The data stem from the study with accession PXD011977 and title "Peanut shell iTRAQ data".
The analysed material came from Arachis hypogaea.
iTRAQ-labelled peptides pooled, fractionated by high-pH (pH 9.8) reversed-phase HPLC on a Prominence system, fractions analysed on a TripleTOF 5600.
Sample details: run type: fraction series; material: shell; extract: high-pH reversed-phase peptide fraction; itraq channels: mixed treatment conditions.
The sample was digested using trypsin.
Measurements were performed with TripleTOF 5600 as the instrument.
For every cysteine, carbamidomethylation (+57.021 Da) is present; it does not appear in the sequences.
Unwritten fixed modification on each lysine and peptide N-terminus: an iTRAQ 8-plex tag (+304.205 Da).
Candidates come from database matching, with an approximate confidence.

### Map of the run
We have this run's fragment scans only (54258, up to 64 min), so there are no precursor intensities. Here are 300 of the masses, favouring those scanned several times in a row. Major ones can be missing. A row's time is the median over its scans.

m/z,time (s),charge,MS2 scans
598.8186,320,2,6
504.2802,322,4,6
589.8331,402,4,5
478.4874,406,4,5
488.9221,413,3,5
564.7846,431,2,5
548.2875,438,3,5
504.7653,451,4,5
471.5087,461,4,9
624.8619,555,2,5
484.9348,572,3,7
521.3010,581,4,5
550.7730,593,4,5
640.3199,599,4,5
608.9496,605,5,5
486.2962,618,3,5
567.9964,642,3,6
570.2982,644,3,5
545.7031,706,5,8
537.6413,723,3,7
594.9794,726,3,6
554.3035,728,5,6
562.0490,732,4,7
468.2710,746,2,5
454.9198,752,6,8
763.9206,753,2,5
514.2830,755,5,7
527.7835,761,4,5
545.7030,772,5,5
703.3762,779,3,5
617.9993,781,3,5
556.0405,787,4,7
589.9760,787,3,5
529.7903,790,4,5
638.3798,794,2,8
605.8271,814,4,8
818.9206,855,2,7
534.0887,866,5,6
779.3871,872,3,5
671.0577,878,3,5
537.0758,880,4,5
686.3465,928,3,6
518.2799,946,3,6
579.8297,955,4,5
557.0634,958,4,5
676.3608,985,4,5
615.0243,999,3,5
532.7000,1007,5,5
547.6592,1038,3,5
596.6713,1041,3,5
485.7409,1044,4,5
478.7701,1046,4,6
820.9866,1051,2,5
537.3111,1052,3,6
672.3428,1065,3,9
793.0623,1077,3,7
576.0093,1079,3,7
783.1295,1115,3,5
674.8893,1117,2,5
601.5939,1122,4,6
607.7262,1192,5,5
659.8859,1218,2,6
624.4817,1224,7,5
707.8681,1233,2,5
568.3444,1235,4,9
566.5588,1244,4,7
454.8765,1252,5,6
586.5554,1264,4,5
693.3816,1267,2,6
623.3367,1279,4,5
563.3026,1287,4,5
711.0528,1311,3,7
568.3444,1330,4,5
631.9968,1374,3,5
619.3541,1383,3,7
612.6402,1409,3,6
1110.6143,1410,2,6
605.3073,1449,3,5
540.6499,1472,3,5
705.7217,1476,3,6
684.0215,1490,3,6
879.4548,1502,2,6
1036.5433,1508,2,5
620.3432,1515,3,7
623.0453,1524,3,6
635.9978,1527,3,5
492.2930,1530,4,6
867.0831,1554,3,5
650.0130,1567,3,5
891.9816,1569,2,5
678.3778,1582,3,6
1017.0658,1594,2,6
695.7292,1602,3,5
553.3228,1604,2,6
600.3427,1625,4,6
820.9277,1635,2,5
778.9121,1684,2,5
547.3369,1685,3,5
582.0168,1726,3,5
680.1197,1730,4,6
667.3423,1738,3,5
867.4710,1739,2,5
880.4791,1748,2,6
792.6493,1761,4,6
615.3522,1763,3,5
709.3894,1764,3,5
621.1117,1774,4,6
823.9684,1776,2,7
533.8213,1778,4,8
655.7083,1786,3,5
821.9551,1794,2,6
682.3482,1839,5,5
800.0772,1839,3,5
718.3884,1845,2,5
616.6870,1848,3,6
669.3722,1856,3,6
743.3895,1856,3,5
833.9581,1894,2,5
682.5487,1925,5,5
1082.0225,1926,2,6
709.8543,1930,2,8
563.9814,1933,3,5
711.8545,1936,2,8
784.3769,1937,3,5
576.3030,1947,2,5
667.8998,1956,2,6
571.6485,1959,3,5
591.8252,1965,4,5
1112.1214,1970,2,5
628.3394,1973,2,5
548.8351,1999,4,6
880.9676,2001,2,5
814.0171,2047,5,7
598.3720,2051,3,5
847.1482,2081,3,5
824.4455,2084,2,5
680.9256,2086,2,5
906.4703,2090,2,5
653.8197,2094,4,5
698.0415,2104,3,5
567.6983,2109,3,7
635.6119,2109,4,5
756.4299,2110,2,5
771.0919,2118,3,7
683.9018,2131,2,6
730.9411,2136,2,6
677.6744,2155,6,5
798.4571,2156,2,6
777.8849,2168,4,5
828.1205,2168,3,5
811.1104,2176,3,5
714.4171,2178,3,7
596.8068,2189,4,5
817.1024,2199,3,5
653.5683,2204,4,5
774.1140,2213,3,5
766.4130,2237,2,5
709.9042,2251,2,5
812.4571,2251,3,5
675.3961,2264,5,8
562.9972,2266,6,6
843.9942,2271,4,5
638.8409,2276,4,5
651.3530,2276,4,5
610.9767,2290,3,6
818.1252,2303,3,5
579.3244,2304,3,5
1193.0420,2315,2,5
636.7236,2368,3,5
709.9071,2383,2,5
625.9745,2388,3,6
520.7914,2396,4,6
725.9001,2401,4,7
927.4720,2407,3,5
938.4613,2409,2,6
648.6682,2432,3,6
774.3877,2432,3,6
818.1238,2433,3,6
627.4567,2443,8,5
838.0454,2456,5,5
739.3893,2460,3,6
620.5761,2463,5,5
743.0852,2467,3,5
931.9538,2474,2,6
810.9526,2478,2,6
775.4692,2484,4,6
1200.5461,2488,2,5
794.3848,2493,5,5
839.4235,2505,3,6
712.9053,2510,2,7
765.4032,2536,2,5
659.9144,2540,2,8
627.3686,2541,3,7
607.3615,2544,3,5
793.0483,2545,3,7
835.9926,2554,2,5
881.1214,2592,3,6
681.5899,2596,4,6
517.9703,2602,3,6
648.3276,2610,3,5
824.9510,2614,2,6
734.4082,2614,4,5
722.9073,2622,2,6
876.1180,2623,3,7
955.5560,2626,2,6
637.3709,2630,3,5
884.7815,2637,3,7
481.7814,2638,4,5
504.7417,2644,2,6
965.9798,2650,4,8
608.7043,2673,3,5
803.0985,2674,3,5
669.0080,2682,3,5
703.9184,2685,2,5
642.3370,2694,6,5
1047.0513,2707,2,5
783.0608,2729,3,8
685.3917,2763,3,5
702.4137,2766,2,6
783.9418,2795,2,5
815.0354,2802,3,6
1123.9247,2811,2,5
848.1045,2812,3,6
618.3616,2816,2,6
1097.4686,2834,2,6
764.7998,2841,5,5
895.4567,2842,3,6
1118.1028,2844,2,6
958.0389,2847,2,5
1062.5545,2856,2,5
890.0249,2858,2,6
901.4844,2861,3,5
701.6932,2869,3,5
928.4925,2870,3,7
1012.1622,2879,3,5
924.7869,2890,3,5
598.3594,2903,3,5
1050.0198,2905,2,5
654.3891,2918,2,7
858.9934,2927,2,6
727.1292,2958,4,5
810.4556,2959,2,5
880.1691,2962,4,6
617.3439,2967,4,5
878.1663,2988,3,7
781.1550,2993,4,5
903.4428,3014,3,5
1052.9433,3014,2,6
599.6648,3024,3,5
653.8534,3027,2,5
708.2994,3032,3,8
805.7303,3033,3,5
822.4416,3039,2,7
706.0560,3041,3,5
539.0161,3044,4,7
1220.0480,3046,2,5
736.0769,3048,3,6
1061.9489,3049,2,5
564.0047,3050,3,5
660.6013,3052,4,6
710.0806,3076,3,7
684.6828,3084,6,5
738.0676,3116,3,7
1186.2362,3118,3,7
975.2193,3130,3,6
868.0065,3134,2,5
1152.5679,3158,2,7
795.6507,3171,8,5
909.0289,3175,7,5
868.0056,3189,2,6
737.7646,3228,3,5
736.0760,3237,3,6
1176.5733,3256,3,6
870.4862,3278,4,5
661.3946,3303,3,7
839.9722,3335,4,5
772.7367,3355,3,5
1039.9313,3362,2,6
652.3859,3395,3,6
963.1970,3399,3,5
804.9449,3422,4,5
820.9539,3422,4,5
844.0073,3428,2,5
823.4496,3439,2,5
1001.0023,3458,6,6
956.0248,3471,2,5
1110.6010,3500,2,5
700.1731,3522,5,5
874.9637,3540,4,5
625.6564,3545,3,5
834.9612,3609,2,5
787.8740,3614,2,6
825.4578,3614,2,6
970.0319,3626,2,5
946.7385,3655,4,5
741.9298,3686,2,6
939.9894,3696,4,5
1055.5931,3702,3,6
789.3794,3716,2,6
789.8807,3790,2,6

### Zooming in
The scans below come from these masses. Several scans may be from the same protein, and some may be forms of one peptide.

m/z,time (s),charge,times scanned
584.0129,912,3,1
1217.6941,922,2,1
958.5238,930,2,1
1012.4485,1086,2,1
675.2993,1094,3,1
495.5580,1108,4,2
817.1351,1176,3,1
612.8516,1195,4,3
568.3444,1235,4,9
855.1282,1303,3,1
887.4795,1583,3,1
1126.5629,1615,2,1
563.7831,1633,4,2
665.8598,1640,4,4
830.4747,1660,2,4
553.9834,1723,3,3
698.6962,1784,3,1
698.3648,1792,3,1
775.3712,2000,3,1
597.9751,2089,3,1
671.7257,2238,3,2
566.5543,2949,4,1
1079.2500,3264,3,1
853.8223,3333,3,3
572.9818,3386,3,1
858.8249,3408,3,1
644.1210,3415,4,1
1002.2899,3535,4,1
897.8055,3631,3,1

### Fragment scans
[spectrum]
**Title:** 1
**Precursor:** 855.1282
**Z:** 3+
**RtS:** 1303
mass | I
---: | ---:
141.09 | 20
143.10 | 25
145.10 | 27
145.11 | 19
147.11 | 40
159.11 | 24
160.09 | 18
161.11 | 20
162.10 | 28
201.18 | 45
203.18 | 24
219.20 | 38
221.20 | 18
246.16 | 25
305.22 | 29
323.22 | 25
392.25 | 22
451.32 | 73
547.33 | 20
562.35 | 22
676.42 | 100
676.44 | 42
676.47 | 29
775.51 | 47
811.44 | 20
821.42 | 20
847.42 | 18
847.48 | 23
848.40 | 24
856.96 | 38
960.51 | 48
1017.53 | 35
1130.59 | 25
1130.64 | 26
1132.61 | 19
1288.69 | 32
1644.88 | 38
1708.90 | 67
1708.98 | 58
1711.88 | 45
Best candidate: NQN[Deamidated]GQLGLGTANDSLVPQK
P(correct): 75%
Marked peaks: 451.32: y1, 960.51: b6, 775.51: y4, 1017.53: b7, 1288.69: b10, 562.35: y2-NH3, 847.42: b5

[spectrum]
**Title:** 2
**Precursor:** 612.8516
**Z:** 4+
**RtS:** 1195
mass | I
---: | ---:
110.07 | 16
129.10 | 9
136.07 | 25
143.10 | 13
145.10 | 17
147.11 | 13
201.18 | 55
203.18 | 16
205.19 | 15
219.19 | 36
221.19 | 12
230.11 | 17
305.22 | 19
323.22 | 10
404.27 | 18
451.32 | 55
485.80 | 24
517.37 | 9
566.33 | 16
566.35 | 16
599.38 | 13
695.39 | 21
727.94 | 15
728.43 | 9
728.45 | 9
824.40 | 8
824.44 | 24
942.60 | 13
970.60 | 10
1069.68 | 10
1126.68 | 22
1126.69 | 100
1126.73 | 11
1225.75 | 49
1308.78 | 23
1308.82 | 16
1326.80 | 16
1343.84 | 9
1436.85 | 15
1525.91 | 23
Best candidate: VIRPAEVGVTQAVEEDK
P(correct): 99%
Marked peaks: 1126.69: b8, 451.32: y1, 1225.75: b9, 824.44: y4, 485.80: b6++, 1308.78: b10-H2O, 1525.91: b12, 695.39: y3, 305.22: cleaved tag, 566.35: y2, 1326.80: b10, 727.94: b11++, 1436.85: b11-H2O, 970.60: b6, 1069.68: b7, 517.37: b2

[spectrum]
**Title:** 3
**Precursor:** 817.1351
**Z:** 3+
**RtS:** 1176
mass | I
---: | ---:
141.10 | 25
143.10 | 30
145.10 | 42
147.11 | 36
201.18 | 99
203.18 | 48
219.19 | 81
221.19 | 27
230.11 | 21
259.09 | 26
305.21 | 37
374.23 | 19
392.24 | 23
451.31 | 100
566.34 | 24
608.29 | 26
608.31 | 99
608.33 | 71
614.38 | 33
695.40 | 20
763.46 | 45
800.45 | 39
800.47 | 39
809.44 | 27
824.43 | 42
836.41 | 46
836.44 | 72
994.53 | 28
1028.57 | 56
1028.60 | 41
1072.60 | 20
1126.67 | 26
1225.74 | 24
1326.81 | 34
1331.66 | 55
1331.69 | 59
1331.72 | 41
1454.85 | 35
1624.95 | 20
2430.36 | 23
Best candidate: VIRPAEVGVTQAVEEDK via the M+1 peak
P(correct): 99%
Marked peaks: 451.31: y1, 763.46: b12++, 824.43: y4, 305.21: cleaved tag, 1454.85: b11, 1326.81: b10, 994.53: y6, 1126.67: b8, 566.34: y2, 1225.74: b9, 695.40: y3, 1624.95: b13

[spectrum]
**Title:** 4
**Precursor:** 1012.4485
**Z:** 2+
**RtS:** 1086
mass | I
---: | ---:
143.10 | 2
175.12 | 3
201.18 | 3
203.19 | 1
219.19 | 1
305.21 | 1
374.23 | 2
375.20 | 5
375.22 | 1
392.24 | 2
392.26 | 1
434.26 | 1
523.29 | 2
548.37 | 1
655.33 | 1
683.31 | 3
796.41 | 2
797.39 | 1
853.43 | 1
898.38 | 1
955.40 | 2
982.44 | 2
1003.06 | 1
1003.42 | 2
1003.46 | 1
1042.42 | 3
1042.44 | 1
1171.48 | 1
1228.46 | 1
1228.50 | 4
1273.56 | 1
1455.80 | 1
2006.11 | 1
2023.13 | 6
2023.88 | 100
Best candidate: SMCLGESGFCTDAER
P(correct): 99%
Marked peaks: 2023.88: precursor, 375.20: y3, 1228.50: y11, 175.12: y1, 683.31: b3, 1042.42: y9, 796.41: b4, 392.24: b1, 955.40: y8, 523.29: b2, 1003.42: precursor-H2O++, 853.43: b5, 655.33: a3, 898.38: y7, 1171.48: y10

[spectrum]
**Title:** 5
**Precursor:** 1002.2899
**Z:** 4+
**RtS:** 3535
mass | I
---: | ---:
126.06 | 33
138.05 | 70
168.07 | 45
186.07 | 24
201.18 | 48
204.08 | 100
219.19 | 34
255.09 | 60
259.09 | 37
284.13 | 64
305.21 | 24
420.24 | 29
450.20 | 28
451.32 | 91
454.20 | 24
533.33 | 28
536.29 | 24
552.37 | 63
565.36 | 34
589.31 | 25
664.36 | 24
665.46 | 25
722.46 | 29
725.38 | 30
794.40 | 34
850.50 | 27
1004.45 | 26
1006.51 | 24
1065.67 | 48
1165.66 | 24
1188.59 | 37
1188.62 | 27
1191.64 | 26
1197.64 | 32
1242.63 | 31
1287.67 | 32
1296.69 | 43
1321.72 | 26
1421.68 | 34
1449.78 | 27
Best candidate: N[Deamidated]LAFVGN[Deamidated]GLQELGYTIVSTGGTASALESAGVAVTK
P(correct): 55%
Marked peaks: 451.32: y1, 552.37: y2, 722.46: y4, 420.24: b1, 533.33: b2, 850.50: b5, 1449.78: b11, 1165.66: y9

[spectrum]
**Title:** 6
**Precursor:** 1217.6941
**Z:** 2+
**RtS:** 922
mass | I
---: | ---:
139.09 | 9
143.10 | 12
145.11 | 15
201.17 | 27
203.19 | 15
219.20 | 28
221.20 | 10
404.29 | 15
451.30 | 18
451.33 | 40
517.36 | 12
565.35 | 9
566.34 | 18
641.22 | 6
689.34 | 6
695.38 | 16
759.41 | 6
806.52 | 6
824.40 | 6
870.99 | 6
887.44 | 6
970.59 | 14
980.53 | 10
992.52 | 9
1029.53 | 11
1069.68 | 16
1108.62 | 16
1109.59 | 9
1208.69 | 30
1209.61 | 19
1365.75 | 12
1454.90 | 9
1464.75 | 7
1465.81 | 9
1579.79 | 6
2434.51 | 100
Best candidate: VIRPAEVGVTQGVEEDK
P(correct): 99%
Marked peaks: 451.33: y1, 1208.69: precursor-H2O++, 1209.61: y8, 566.34: y2, 695.38: y3, 1069.68: b7, 404.29: b1, 970.59: b6, 517.36: b2, 980.53: y6, 992.52: b16++

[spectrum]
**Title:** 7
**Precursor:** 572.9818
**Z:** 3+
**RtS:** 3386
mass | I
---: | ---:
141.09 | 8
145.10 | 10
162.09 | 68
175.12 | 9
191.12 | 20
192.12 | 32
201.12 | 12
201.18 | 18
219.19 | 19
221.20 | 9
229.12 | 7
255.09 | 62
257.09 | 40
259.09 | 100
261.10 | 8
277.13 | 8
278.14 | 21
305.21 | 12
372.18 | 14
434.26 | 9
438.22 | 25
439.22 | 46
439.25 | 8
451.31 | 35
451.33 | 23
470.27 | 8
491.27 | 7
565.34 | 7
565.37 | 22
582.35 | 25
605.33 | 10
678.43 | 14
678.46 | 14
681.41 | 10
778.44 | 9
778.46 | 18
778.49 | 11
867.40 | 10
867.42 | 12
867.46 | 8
Best candidate: unidentified

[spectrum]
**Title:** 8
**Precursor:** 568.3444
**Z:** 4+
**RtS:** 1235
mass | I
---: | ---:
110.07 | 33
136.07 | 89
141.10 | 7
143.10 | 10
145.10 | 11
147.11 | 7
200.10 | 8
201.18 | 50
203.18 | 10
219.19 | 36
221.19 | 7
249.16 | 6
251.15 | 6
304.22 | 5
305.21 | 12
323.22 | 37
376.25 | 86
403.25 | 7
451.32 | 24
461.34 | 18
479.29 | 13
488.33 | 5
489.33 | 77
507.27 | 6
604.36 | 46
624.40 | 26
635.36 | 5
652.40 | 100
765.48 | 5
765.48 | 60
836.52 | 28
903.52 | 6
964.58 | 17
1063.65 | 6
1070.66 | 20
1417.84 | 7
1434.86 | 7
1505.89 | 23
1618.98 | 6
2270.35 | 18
Best candidate: no reliable match

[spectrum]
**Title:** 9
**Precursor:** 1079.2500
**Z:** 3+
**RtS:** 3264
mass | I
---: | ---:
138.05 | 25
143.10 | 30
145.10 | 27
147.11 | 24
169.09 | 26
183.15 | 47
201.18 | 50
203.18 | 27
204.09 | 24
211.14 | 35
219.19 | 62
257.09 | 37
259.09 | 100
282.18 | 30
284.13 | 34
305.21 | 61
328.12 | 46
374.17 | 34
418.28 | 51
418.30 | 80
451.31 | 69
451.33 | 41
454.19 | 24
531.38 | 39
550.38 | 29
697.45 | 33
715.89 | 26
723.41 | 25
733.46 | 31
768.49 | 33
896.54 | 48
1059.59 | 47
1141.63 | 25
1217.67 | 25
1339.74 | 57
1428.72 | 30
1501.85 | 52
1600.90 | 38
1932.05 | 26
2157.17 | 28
Best candidate: ILTTYYTGPN[Deamidated]DAPLAPTPFEAFVK
P(correct): 55%
Alternatives: ILTTYYTGPNDAPLAPTPFEAFVK via the M+1 peak [35%]
Marked peaks (first sequence): 418.30: b1, 305.21: cleaved tag, 1339.74: y9, 896.54: b5, 1059.59: b6, 531.38: b2, 374.17: int PFE, 697.45: y3, 768.49: y4, 733.46: b4, 282.18: int APL, 550.38: y2, 1217.67: b8

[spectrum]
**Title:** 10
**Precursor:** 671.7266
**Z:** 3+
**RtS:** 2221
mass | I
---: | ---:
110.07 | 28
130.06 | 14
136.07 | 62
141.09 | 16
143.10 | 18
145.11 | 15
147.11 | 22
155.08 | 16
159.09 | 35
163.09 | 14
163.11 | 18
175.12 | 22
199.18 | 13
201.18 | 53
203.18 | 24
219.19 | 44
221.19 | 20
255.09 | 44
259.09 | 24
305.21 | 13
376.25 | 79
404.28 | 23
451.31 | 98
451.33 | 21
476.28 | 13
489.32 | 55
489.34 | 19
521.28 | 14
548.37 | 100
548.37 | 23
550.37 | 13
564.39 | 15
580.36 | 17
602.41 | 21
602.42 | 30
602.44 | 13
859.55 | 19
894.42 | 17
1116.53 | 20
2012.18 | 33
Best candidate: AILWASNYELPK
P(correct): 90%
Marked peaks: 376.25: b1, 136.07: Y immonium, 159.09: W immonium, 602.42: b3, 548.37: y2, 489.34: b2, 859.55: b5, 305.21: cleaved tag

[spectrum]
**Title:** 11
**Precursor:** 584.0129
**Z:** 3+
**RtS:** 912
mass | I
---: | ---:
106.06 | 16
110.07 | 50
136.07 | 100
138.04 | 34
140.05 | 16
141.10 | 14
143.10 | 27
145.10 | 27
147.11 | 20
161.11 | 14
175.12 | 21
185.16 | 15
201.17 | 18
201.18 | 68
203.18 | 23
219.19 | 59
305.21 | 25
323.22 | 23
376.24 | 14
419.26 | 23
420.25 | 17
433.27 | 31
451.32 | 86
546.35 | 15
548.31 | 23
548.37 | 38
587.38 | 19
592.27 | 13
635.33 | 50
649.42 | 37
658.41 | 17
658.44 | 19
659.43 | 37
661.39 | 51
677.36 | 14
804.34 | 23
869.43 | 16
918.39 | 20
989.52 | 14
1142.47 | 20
Best candidate: GAIDPTEIPTK
P(correct): 98%
Marked peaks: 451.32: y1, 649.42: y3, 433.27: b2, 305.21: cleaved tag, 546.35: b3
Further peaks fit a co-eluting peptide: ASGDYAIVISHNPDNDTSR [z=4] - 175.12: y1, 592.27: y5, 635.33: b4, 804.34: y7, 869.43: b6, 918.39: y8

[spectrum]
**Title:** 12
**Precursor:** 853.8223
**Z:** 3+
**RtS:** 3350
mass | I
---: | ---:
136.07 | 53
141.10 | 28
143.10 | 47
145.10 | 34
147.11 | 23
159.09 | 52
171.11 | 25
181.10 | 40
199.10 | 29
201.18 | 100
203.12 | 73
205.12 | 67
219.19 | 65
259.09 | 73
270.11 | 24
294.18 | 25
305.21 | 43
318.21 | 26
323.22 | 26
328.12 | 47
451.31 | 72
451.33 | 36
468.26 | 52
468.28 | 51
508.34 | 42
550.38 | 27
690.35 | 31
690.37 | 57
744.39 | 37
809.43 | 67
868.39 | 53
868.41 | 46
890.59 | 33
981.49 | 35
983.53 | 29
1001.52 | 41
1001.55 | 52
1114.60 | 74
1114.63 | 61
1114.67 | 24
Best candidate: YFELSGLPTLVIIGEDGK
P(correct): 90%
Marked peaks: 1114.60: b7, 809.43: y5, 136.07: Y immonium, 468.28: b1, 305.21: cleaved tag, 508.34: y2, 1001.52: b6, 744.39: b3, 983.53: b6-H2O

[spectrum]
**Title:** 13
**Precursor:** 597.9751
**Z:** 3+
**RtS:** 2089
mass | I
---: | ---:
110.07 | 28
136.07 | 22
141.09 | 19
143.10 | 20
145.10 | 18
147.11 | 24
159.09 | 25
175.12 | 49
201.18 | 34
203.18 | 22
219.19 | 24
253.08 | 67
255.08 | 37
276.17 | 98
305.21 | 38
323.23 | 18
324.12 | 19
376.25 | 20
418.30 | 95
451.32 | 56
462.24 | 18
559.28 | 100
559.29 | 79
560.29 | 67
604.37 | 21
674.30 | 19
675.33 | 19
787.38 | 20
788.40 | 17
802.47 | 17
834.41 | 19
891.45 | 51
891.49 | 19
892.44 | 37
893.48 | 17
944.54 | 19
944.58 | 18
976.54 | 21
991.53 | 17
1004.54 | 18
Best candidate: LWDDGIIDPADTR via the M+1 peak
P(correct): 99%
Marked peaks: 559.28: y5, 276.17: y2, 418.30: b1, 891.45: b5, 175.12: y1, 305.21: cleaved tag, 159.09: W immonium, 976.54: a6, 604.37: b2, 787.38: y7, 674.30: y6, 834.41: b4, 1004.54: b6

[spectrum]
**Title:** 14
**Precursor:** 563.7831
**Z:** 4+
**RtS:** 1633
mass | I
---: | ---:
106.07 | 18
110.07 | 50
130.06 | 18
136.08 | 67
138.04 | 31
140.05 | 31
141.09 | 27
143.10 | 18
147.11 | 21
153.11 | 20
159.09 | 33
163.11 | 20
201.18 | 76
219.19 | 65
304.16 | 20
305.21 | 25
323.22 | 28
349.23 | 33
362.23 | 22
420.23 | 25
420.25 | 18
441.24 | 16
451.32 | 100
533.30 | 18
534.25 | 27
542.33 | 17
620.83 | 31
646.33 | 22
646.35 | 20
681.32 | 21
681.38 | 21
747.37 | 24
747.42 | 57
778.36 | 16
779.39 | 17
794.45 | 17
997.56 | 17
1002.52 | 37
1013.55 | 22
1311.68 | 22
Best candidate: DLVDLHGADAYPFTEER
P(correct): 99%
Marked peaks: 136.08: Y immonium, 747.42: b4, 110.07: H immonium, 620.83: b9++, 534.25: y4, 305.21: cleaved tag, 420.23: b1, 1311.68: b10, 681.32: y5, 997.56: b6, 778.36: y6

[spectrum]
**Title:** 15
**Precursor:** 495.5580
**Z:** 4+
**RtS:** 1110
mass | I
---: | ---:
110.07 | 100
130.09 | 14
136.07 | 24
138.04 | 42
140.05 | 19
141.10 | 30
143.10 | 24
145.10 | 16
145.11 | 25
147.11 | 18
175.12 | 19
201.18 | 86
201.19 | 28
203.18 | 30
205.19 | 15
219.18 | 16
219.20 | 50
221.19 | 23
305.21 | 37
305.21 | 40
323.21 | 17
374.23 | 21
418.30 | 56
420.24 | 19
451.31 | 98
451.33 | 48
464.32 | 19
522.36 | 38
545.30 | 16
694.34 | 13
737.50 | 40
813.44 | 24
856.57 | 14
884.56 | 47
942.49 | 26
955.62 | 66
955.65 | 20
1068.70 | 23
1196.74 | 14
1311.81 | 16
Best candidate: KFAIQNFAK
P(correct): 99%
Marked peaks: 955.62: b3, 451.33: y1, 884.56: b2, 737.50: b1, 305.21: cleaved tag, 522.36: y2, 1068.70: b4, 1196.74: b5

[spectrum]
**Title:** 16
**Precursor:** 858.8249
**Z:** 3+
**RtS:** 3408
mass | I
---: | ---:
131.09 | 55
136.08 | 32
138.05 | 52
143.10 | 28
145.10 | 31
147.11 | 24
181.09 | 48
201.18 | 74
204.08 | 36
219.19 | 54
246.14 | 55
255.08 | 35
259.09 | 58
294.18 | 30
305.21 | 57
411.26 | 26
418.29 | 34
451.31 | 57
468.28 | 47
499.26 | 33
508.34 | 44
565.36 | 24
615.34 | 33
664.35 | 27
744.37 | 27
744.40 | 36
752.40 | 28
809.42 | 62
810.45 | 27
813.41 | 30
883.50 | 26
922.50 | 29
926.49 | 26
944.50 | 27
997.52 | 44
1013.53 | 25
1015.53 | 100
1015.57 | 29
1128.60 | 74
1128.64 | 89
Best candidate: YFELSALPTLVIIGEDGK via the M+1 peak
P(correct): 99%
Marked peaks: 1015.53: b6, 1128.64: b7, 809.42: y5, 305.21: cleaved tag, 451.31: y1, 468.28: b1, 508.34: y2, 997.52: b6-H2O, 744.40: b3, 615.34: b2, 136.08: Y immonium, 922.50: y6, 752.40: y4, 944.50: b5, 411.26: int PTLV, 926.49: b5-H2O

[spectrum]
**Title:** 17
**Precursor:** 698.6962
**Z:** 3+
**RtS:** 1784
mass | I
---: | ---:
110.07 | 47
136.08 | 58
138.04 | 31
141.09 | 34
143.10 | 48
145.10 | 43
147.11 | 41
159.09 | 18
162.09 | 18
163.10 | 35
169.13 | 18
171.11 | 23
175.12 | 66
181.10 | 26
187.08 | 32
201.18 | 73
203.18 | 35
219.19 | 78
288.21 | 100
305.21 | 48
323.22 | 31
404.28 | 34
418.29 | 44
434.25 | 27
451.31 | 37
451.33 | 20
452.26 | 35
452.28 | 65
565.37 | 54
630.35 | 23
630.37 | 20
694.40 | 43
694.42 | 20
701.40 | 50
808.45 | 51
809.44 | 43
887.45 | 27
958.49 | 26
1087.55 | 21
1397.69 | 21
Best candidate: FLENPTEAGEAGAVDLR via the M+1 peak
P(correct): 80%
Alternatives: FLEN[Deamidated]PTEAGEAGAVDLR [15%]
Marked peaks (first sequence): 288.21: y2, 175.12: y1, 452.28: b1, 565.37: b2, 808.45: b4, 701.40: y7, 694.40: b3, 887.45: y9, 958.49: y10, 630.35: y6, 1087.55: y11

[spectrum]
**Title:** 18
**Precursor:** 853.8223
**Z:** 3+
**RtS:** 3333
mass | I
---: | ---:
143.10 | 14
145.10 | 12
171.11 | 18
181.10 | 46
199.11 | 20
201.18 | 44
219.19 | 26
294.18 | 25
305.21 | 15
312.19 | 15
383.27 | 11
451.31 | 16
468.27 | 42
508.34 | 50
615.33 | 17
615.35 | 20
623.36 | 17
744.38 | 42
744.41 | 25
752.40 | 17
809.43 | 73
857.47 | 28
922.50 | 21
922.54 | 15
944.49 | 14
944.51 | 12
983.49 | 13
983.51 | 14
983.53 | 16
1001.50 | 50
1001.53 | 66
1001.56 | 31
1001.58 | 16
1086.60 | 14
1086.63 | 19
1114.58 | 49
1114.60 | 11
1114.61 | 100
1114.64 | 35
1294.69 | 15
Same precursor as scan 12 and at about the same time. The peaks in common include that scan's b1, b3, b6, b7, y2 and y5.
Best candidate: YFELSGLPTLVIIGEDGK
P(correct): 99%
Marked peaks: 1114.61: b7, 809.43: y5, 1001.53: b6, 508.34: y2, 181.10: int PT-H2O, 744.38: b3, 468.27: b1, 857.47: b4, 294.18: int LPT-H2O, 922.50: y6, 615.35: b2, 199.11: int PT, 171.11: int GL, 752.40: y4, 623.36: y3, 451.31: y1, 312.19: int LPT, 305.21: cleaved tag, 1294.69: b9-H2O, 983.51: b6-H2O, 944.51: b5, 383.27: int VIIG

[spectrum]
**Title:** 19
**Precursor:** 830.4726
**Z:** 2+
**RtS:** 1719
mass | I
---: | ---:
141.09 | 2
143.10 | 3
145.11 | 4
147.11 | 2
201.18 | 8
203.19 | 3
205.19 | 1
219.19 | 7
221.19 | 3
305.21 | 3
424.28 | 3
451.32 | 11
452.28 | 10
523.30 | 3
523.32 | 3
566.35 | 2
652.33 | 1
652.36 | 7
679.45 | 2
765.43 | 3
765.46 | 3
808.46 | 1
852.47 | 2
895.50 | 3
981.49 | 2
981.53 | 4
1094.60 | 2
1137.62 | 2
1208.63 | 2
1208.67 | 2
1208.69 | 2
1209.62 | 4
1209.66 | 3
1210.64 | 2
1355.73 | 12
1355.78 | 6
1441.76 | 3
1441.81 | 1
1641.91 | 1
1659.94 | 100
Best candidate: FAELSEIDK
P(correct): 99%
Marked peaks: 1659.94: precursor, 451.32: y1, 452.28: b1, 652.36: b3, 1209.62: b8, 981.53: b6, 305.21: cleaved tag, 523.32: b2, 895.50: y5, 765.46: b4, 424.28: a1, 566.35: y2, 852.47: b5, 1137.62: y7, 1208.67: y8, 1094.60: b7, 808.46: y4

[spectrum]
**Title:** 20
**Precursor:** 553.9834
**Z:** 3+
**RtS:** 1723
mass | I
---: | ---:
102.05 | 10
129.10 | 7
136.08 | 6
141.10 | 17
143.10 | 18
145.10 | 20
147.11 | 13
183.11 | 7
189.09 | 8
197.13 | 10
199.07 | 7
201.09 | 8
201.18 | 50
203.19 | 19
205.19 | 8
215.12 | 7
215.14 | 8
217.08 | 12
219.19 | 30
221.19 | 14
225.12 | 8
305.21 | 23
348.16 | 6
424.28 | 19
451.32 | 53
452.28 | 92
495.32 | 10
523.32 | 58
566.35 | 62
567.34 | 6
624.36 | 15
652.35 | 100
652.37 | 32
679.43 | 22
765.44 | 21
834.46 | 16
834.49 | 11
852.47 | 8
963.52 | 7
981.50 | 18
The same neutral mass as scan 19, in a different charge state and at about the same time. Recurring here: scan 19's b1, b2, b3, b4, b5, y1 and y2.
Best candidate: FAELSEIDK
P(correct): 99%
Marked peaks: 652.35: b3, 452.28: b1, 566.35: y2, 523.32: b2, 451.32: y1, 305.21: cleaved tag, 679.43: y3, 765.44: b4, 424.28: a1, 981.50: b6, 834.46: b5-H2O, 624.36: a3, 217.08: int SE, 102.05: E immonium, 495.32: a2, 852.47: b5, 189.09: int SE-CO, 199.07: int SE-H2O, 963.52: b6-H2O

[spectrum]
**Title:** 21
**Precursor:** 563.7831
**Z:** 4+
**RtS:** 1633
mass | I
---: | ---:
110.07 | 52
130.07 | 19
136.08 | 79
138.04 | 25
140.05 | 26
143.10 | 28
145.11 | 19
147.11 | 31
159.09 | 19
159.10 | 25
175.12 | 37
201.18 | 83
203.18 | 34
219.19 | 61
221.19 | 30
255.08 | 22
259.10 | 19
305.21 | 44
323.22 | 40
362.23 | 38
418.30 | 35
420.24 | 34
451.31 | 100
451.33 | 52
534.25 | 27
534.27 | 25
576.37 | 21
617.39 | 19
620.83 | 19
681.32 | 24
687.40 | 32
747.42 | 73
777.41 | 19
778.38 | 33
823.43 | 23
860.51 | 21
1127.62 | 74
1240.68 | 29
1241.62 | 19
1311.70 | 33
The same precursor as scan 14 and at about the same time. Recurring here: scan 14's b1, b4, b9++, b10, y4 and y5.
Best candidate: DLVDLHGADAYPFTEER
P(correct): 99%
Marked peaks: 136.08: Y immonium, 747.42: b4, 110.07: H immonium, 175.12: y1, 420.24: b1, 1311.70: b10, 778.38: y6, 534.25: y4, 681.32: y5, 860.51: b5, 620.83: b9++, 777.41: b12-H2O++

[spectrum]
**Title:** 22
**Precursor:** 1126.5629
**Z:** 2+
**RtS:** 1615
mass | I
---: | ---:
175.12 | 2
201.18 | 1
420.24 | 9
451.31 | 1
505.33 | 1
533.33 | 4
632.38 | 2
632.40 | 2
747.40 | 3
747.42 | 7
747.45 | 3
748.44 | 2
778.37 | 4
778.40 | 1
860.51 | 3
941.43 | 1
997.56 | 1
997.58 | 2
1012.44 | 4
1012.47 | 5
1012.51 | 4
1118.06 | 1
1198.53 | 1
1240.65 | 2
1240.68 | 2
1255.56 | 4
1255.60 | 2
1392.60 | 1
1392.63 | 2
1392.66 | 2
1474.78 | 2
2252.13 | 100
Same neutral mass as scan 14, in a different charge state and at about the same time. Recurring here: that scan's b1, b4, b6 and y6.
Best candidate: DLVDLHGADAYPFTEER
P(correct): 99%
Marked peaks: 2252.13: precursor, 420.24: b1, 747.42: b4, 1012.47: y8, 778.37: y6, 533.33: b2, 1255.56: y11, 860.51: b5, 1392.63: y12, 632.40: b3, 175.12: y1, 1240.65: b9, 997.56: b6, 1118.06: precursor-NH3++, 1198.53: y10, 941.43: y7, 505.33: a2

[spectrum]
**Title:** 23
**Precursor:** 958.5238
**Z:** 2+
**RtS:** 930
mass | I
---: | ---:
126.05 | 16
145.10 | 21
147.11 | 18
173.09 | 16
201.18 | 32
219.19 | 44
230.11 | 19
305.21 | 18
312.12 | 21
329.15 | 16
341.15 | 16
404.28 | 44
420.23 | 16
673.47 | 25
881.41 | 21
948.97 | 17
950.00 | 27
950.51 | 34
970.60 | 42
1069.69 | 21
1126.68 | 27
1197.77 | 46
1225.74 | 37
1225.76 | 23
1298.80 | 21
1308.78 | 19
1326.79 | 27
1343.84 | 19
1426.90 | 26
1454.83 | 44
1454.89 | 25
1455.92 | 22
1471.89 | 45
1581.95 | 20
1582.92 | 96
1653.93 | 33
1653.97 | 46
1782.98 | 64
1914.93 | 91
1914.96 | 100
Best candidate: VLRPAEVGVTQQAED
P(correct): 99%
Marked peaks: 1582.92: b12, 1782.98: b14, 1197.77: a9, 1653.97: b13, 404.28: b1, 970.60: b6, 950.00: precursor-NH3++, 1326.79: b10, 1126.68: b8, 1454.89: b11, 673.47: b3, 1225.76: b9, 1308.78: b10-H2O, 305.21: cleaved tag

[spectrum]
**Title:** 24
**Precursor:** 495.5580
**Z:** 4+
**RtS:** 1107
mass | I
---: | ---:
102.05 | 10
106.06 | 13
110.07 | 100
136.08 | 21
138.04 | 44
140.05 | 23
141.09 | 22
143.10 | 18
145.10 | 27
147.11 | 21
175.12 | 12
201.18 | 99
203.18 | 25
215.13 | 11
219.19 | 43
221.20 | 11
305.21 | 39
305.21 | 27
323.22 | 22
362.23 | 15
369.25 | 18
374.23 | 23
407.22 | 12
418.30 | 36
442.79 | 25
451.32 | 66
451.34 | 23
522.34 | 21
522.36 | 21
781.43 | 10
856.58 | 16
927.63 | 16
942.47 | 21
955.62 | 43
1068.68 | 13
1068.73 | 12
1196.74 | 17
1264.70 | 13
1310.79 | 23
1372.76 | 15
The same precursor as scan 15 and at about the same time. The peaks in common include scan 15's b3, b4, b5, y1 and y2.
Best candidate: KFAIQNFAK
P(correct): 99%
Marked peaks: 451.32: y1, 955.62: b3, 305.21: cleaved tag, 442.79: b2++, 1310.79: b6, 522.36: y2, 369.25: b1++, 1196.74: b5, 856.58: a2, 927.63: a3, 1068.68: b4

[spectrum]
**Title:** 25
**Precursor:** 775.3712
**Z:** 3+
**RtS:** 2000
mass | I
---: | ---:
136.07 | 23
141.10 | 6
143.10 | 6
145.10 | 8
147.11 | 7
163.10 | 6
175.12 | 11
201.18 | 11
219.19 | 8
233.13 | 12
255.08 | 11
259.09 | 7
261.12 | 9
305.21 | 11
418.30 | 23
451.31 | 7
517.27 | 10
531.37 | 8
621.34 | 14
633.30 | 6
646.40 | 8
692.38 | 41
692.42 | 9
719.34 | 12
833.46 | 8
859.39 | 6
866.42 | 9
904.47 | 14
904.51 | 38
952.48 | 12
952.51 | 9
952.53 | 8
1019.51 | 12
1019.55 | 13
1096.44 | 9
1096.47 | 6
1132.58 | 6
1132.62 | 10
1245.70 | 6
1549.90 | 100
Best candidate: ASSAAPYYLDDFSDDINR
P(correct): 90%
Marked peaks: 692.38: b5, 136.07: Y immonium, 621.34: b4, 305.21: cleaved tag, 175.12: y1, 517.27: y4, 952.51: b7, 1096.44: y9

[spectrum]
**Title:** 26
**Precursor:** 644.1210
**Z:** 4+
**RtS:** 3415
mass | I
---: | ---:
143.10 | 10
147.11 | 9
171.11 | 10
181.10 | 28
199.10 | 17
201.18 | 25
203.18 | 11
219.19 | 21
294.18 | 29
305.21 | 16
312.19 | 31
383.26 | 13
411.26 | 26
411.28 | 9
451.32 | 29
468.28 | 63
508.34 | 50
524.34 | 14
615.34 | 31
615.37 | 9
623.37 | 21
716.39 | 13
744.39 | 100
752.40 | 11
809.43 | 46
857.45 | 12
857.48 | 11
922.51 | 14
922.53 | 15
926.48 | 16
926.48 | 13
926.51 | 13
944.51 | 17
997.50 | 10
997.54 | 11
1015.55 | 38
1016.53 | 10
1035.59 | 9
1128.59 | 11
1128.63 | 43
Best candidate: YFELSALPTLVIIGEDGK
P(correct): 99%
Marked peaks: 744.39: b3, 468.28: b1, 508.34: y2, 809.43: y5, 1128.63: b7, 1015.55: b6, 312.19: y3++, 615.34: b2, 451.32: y1, 411.26: int PTLV, 623.37: y3, 944.51: b5, 305.21: cleaved tag, 524.34: int PTLVI, 922.51: y6, 383.26: int VIIG, 716.39: a3, 926.48: b5-H2O, 752.40: y4, 857.48: b4, 997.54: b6-H2O, 615.37: y9-H2O++, 1035.59: y7

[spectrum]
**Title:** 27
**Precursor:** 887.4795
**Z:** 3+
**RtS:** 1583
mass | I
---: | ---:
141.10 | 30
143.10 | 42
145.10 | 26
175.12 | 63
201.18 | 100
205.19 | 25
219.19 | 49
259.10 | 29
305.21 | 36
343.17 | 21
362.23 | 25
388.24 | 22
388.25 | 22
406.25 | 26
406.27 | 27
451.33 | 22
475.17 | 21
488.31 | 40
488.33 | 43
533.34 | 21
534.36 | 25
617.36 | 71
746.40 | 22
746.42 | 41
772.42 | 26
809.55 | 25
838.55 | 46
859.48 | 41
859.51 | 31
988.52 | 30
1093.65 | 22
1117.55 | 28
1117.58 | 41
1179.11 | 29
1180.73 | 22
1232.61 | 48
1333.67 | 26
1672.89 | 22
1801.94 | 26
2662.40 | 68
Best candidate: TKPSASFTDEEIEELTVR
P(correct): 99%
Marked peaks: 617.36: y5, 175.12: y1, 1232.61: y10, 838.55: b2, 1117.58: y9, 859.48: y7, 488.31: y4, 305.21: cleaved tag, 988.52: y8, 406.25: b1, 1333.67: y11, 1801.94: b11, 772.42: b9++, 1180.73: b6, 1672.89: b10, 746.40: y6

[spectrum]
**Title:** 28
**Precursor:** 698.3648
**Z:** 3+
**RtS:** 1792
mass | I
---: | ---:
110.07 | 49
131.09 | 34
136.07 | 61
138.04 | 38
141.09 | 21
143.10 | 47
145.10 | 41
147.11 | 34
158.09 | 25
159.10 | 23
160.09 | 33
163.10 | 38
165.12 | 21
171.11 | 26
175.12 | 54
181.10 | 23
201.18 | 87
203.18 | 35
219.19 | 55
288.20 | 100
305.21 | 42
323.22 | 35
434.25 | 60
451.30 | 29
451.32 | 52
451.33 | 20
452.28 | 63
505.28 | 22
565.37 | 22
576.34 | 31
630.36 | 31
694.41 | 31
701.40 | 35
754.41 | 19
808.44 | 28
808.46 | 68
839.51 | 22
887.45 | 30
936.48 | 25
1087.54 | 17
Best candidate: FLENPTEAGEAGAVDLR
P(correct): 99%
Marked peaks: 288.20: y2, 808.46: b4, 452.28: b1, 175.12: y1, 305.21: cleaved tag, 701.40: y7, 694.41: b3, 630.36: y6, 887.45: y9, 158.09: y1-NH3, 565.37: b2, 1087.54: y11

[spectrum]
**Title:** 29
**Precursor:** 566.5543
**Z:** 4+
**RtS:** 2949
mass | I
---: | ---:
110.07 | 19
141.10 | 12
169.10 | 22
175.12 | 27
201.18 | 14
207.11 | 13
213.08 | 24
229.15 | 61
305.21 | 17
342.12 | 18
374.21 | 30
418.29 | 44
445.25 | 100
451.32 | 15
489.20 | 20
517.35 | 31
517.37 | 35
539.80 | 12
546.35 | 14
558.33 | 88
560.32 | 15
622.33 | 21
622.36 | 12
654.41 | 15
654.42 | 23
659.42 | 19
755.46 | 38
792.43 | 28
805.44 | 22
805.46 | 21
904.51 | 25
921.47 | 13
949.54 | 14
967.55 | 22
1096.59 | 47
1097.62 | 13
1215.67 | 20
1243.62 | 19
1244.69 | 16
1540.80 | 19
Best candidate: IVHTPDEFVESFLAAQR
P(correct): 99%
Marked peaks: 445.25: y4, 558.33: y5, 1096.59: b7, 418.29: b1, 755.46: b4, 374.21: y3, 792.43: y7, 175.12: y1, 213.08: int PD, 654.42: b3, 967.55: b6, 622.33: b8++, 489.20: int PDEF, 110.07: H immonium, 1540.80: b11-H2O, 305.21: cleaved tag, 949.54: b6-H2O, 921.47: y8, 539.80: b7-H2O++

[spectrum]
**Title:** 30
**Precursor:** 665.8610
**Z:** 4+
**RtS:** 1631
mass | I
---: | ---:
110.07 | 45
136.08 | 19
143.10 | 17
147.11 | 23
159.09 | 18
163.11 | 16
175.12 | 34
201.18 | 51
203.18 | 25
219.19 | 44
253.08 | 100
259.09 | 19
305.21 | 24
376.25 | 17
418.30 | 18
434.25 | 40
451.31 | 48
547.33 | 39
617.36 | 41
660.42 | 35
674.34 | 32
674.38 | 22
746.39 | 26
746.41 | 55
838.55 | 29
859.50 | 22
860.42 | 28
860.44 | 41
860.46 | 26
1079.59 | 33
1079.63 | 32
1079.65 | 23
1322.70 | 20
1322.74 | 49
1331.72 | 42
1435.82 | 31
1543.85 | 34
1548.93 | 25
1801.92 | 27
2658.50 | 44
Same neutral mass as scan 27, at another charge. The peaks in common include scan 27's b2, b11, y1, y5 and y6.
Best candidate: TKPSASFTDEEIEELTVR
P(correct): 90%
Marked peaks: 746.41: y6, 617.36: y5, 547.33: b5++, 1543.85: b9, 175.12: y1, 838.55: b2, 1801.92: b11, 859.50: y7

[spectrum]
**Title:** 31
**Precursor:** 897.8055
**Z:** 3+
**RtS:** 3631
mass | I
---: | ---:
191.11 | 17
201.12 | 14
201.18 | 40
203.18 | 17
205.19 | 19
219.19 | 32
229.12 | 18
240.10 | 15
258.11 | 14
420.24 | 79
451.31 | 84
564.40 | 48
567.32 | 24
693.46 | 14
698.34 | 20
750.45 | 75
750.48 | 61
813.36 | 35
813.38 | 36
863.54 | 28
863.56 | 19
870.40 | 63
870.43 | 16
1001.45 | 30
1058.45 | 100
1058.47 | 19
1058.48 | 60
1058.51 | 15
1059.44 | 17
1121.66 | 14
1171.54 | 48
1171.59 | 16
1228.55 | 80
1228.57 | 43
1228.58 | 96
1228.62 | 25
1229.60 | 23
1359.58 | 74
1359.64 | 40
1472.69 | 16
Best candidate: DFMDGMGLGMIVEQLGELK
P(correct): 99%
Marked peaks: 1058.45: b7, 451.31: y1, 420.24: b1, 1359.58: b10, 870.40: b5, 750.48: y4, 564.40: y2, 1171.54: b8, 1228.57: b9, 813.38: b4, 1001.45: b6, 567.32: b2, 698.34: b3, 863.56: y5, 229.12: int VE, 1472.69: b11, 240.10: int EQ-H2O, 258.11: int EQ, 201.12: int VE-CO

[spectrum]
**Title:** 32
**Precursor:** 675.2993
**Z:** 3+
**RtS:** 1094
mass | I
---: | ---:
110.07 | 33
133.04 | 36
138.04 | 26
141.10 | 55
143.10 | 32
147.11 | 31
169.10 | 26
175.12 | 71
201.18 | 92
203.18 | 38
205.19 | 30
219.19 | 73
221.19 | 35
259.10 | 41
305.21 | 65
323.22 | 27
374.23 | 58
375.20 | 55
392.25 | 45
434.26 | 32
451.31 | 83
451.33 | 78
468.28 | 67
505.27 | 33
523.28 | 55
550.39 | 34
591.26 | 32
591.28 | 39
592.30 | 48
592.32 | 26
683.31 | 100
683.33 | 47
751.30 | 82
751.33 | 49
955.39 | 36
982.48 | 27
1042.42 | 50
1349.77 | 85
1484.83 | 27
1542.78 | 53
The same neutral mass as scan 4, at another charge and at about the same time. Recurring here: scan 4's b1, b2, b3, y1, y3, y8 and y9.
Best candidate: SMCLGESGFCTDAER
P(correct): 99%
Marked peaks: 683.31: b3, 751.30: y6, 175.12: y1, 305.21: cleaved tag, 375.20: y3, 523.28: b2, 1042.42: y9, 392.25: b1, 591.28: y5, 955.39: y8, 133.04: C(cam) immonium, 505.27: b2-H2O, 982.48: b6

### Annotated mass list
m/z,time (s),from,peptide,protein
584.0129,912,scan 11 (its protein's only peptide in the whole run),GAIDPTEIPTK,Uncharacterized protein (A0A445CBU8) (rests on one peptide)
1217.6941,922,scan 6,VIRPAEVGVTQGVEEDK,GrpE protein homolog (A0A445C3C5)
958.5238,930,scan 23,VLRPAEVGVTQQAED,a variant or close relative of GrpE protein homolog (A0A445C3C5)
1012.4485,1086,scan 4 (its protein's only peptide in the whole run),SMCLGESGFCTDAER,ERAD-associated E3 ubiquitin-protein ligase component HRD3A (A0A445DNC3) (rests on one peptide)
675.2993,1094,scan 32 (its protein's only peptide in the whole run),SMCLGESGFCTDAER,ERAD-associated E3 ubiquitin-protein ligase component HRD3A (A0A445DNC3) (rests on one peptide)
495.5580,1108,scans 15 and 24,KFAIQNFAK,GrpE protein homolog (A0A445C3C5)
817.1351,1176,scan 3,VIRPAEVGVTQAVEEDK via the M+1 peak,a variant or close relative of GrpE protein homolog (A0A445C3C5)
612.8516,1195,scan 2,VIRPAEVGVTQAVEEDK,a variant or close relative of GrpE protein homolog (A0A445C3C5)
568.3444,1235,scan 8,no label,-
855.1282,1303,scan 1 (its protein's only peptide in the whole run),NQN[Deamidated]GQLGLGTANDSLVPQK (uncertain),"RCC1-like domain-containing protein (A0A444ZXX3), if the peptide is right (rests on one peptide)"
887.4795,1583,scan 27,TKPSASFTDEEIEELTVR,malate dehydrogenase (A0A445BC02)
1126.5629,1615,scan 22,DLVDLHGADAYPFTEER,protein-disulfide reductase (A0A444ZVS4)
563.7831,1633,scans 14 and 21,DLVDLHGADAYPFTEER,protein-disulfide reductase (A0A444ZVS4)
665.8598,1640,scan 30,TKPSASFTDEEIEELTVR,malate dehydrogenase (A0A445BC02)
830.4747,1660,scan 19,FAELSEIDK,protein-disulfide reductase (A0A444ZVS4)
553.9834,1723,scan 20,FAELSEIDK,protein-disulfide reductase (A0A444ZVS4)
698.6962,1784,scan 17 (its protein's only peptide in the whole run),FLENPTEAGEAGAVDLR via the M+1 peak (uncertain),2-hydroxyisoflavanone synthase (A0A444ZWH8) (rests on one peptide)
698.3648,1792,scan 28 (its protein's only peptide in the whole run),FLENPTEAGEAGAVDLR,2-hydroxyisoflavanone synthase (A0A444ZWH8) (rests on one peptide)
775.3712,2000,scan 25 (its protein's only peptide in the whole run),ASSAAPYYLDDFSDDINR,Patatin (A0A444ZCK0) (rests on one peptide)
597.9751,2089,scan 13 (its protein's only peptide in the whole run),LWDDGIIDPADTR via the M+1 peak,methylcrotonoyl-CoA carboxylase (A0A444X3D6) (rests on one peptide)
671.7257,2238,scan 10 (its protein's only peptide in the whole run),AILWASNYELPK,Uncharacterized protein (A0A444YWX9) (rests on one peptide)
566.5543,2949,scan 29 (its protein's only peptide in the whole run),IVHTPDEFVESFLAAQR,Methylcrotonoyl-CoA carboxylase subunit alpha (A0A445EFE9) (rests on one peptide)
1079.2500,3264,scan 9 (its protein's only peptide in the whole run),ILTTYYTGPN[Deamidated]DAPLAPTPFEAFVK (uncertain),Uncharacterized protein (A0A445CBU8) (rests on one peptide)
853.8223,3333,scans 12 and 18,YFELSGLPTLVIIGEDGK,a variant or close relative of protein-disulfide reductase (A0A444ZVS4)
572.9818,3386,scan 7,no label,-
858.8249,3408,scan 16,YFELSALPTLVIIGEDGK via the M+1 peak,protein-disulfide reductase (A0A444ZVS4)
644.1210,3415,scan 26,YFELSALPTLVIIGEDGK,protein-disulfide reductase (A0A444ZVS4)
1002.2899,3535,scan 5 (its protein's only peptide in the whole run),N[Deamidated]LAFVGN[Deamidated]GLQELGYTIVSTGGTASALESAGVAVTK (uncertain),"MGS-like domain-containing protein (A0A444XA98), if the peptide is right (rests on one peptide)"
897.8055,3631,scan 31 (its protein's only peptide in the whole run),DFMDGMGLGMIVEQLGELK,Arsenical pump-driving ATPase (A0A6B9VDR0) (rests on one peptide)

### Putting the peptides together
- Scans 2, 3, 6, 15, 23 and 24: 4 peptides of GrpE protein homolog (Ahy_A07g031245, A0A445C3C5) or of its close relatives.
- Scans 9 and 11: 2 peptides of Uncharacterized protein (Ahy_A07g034437, A0A445CBU8). These scans cover residues 39-49 and 435-458 of its 690 residues.
- Scans 12, 14, 16, 18, 19, 20, 21, 22 and 26: 4 peptides of protein-disulfide reductase (Ahy_B03g062769, A0A444ZVS4) or of its close relatives.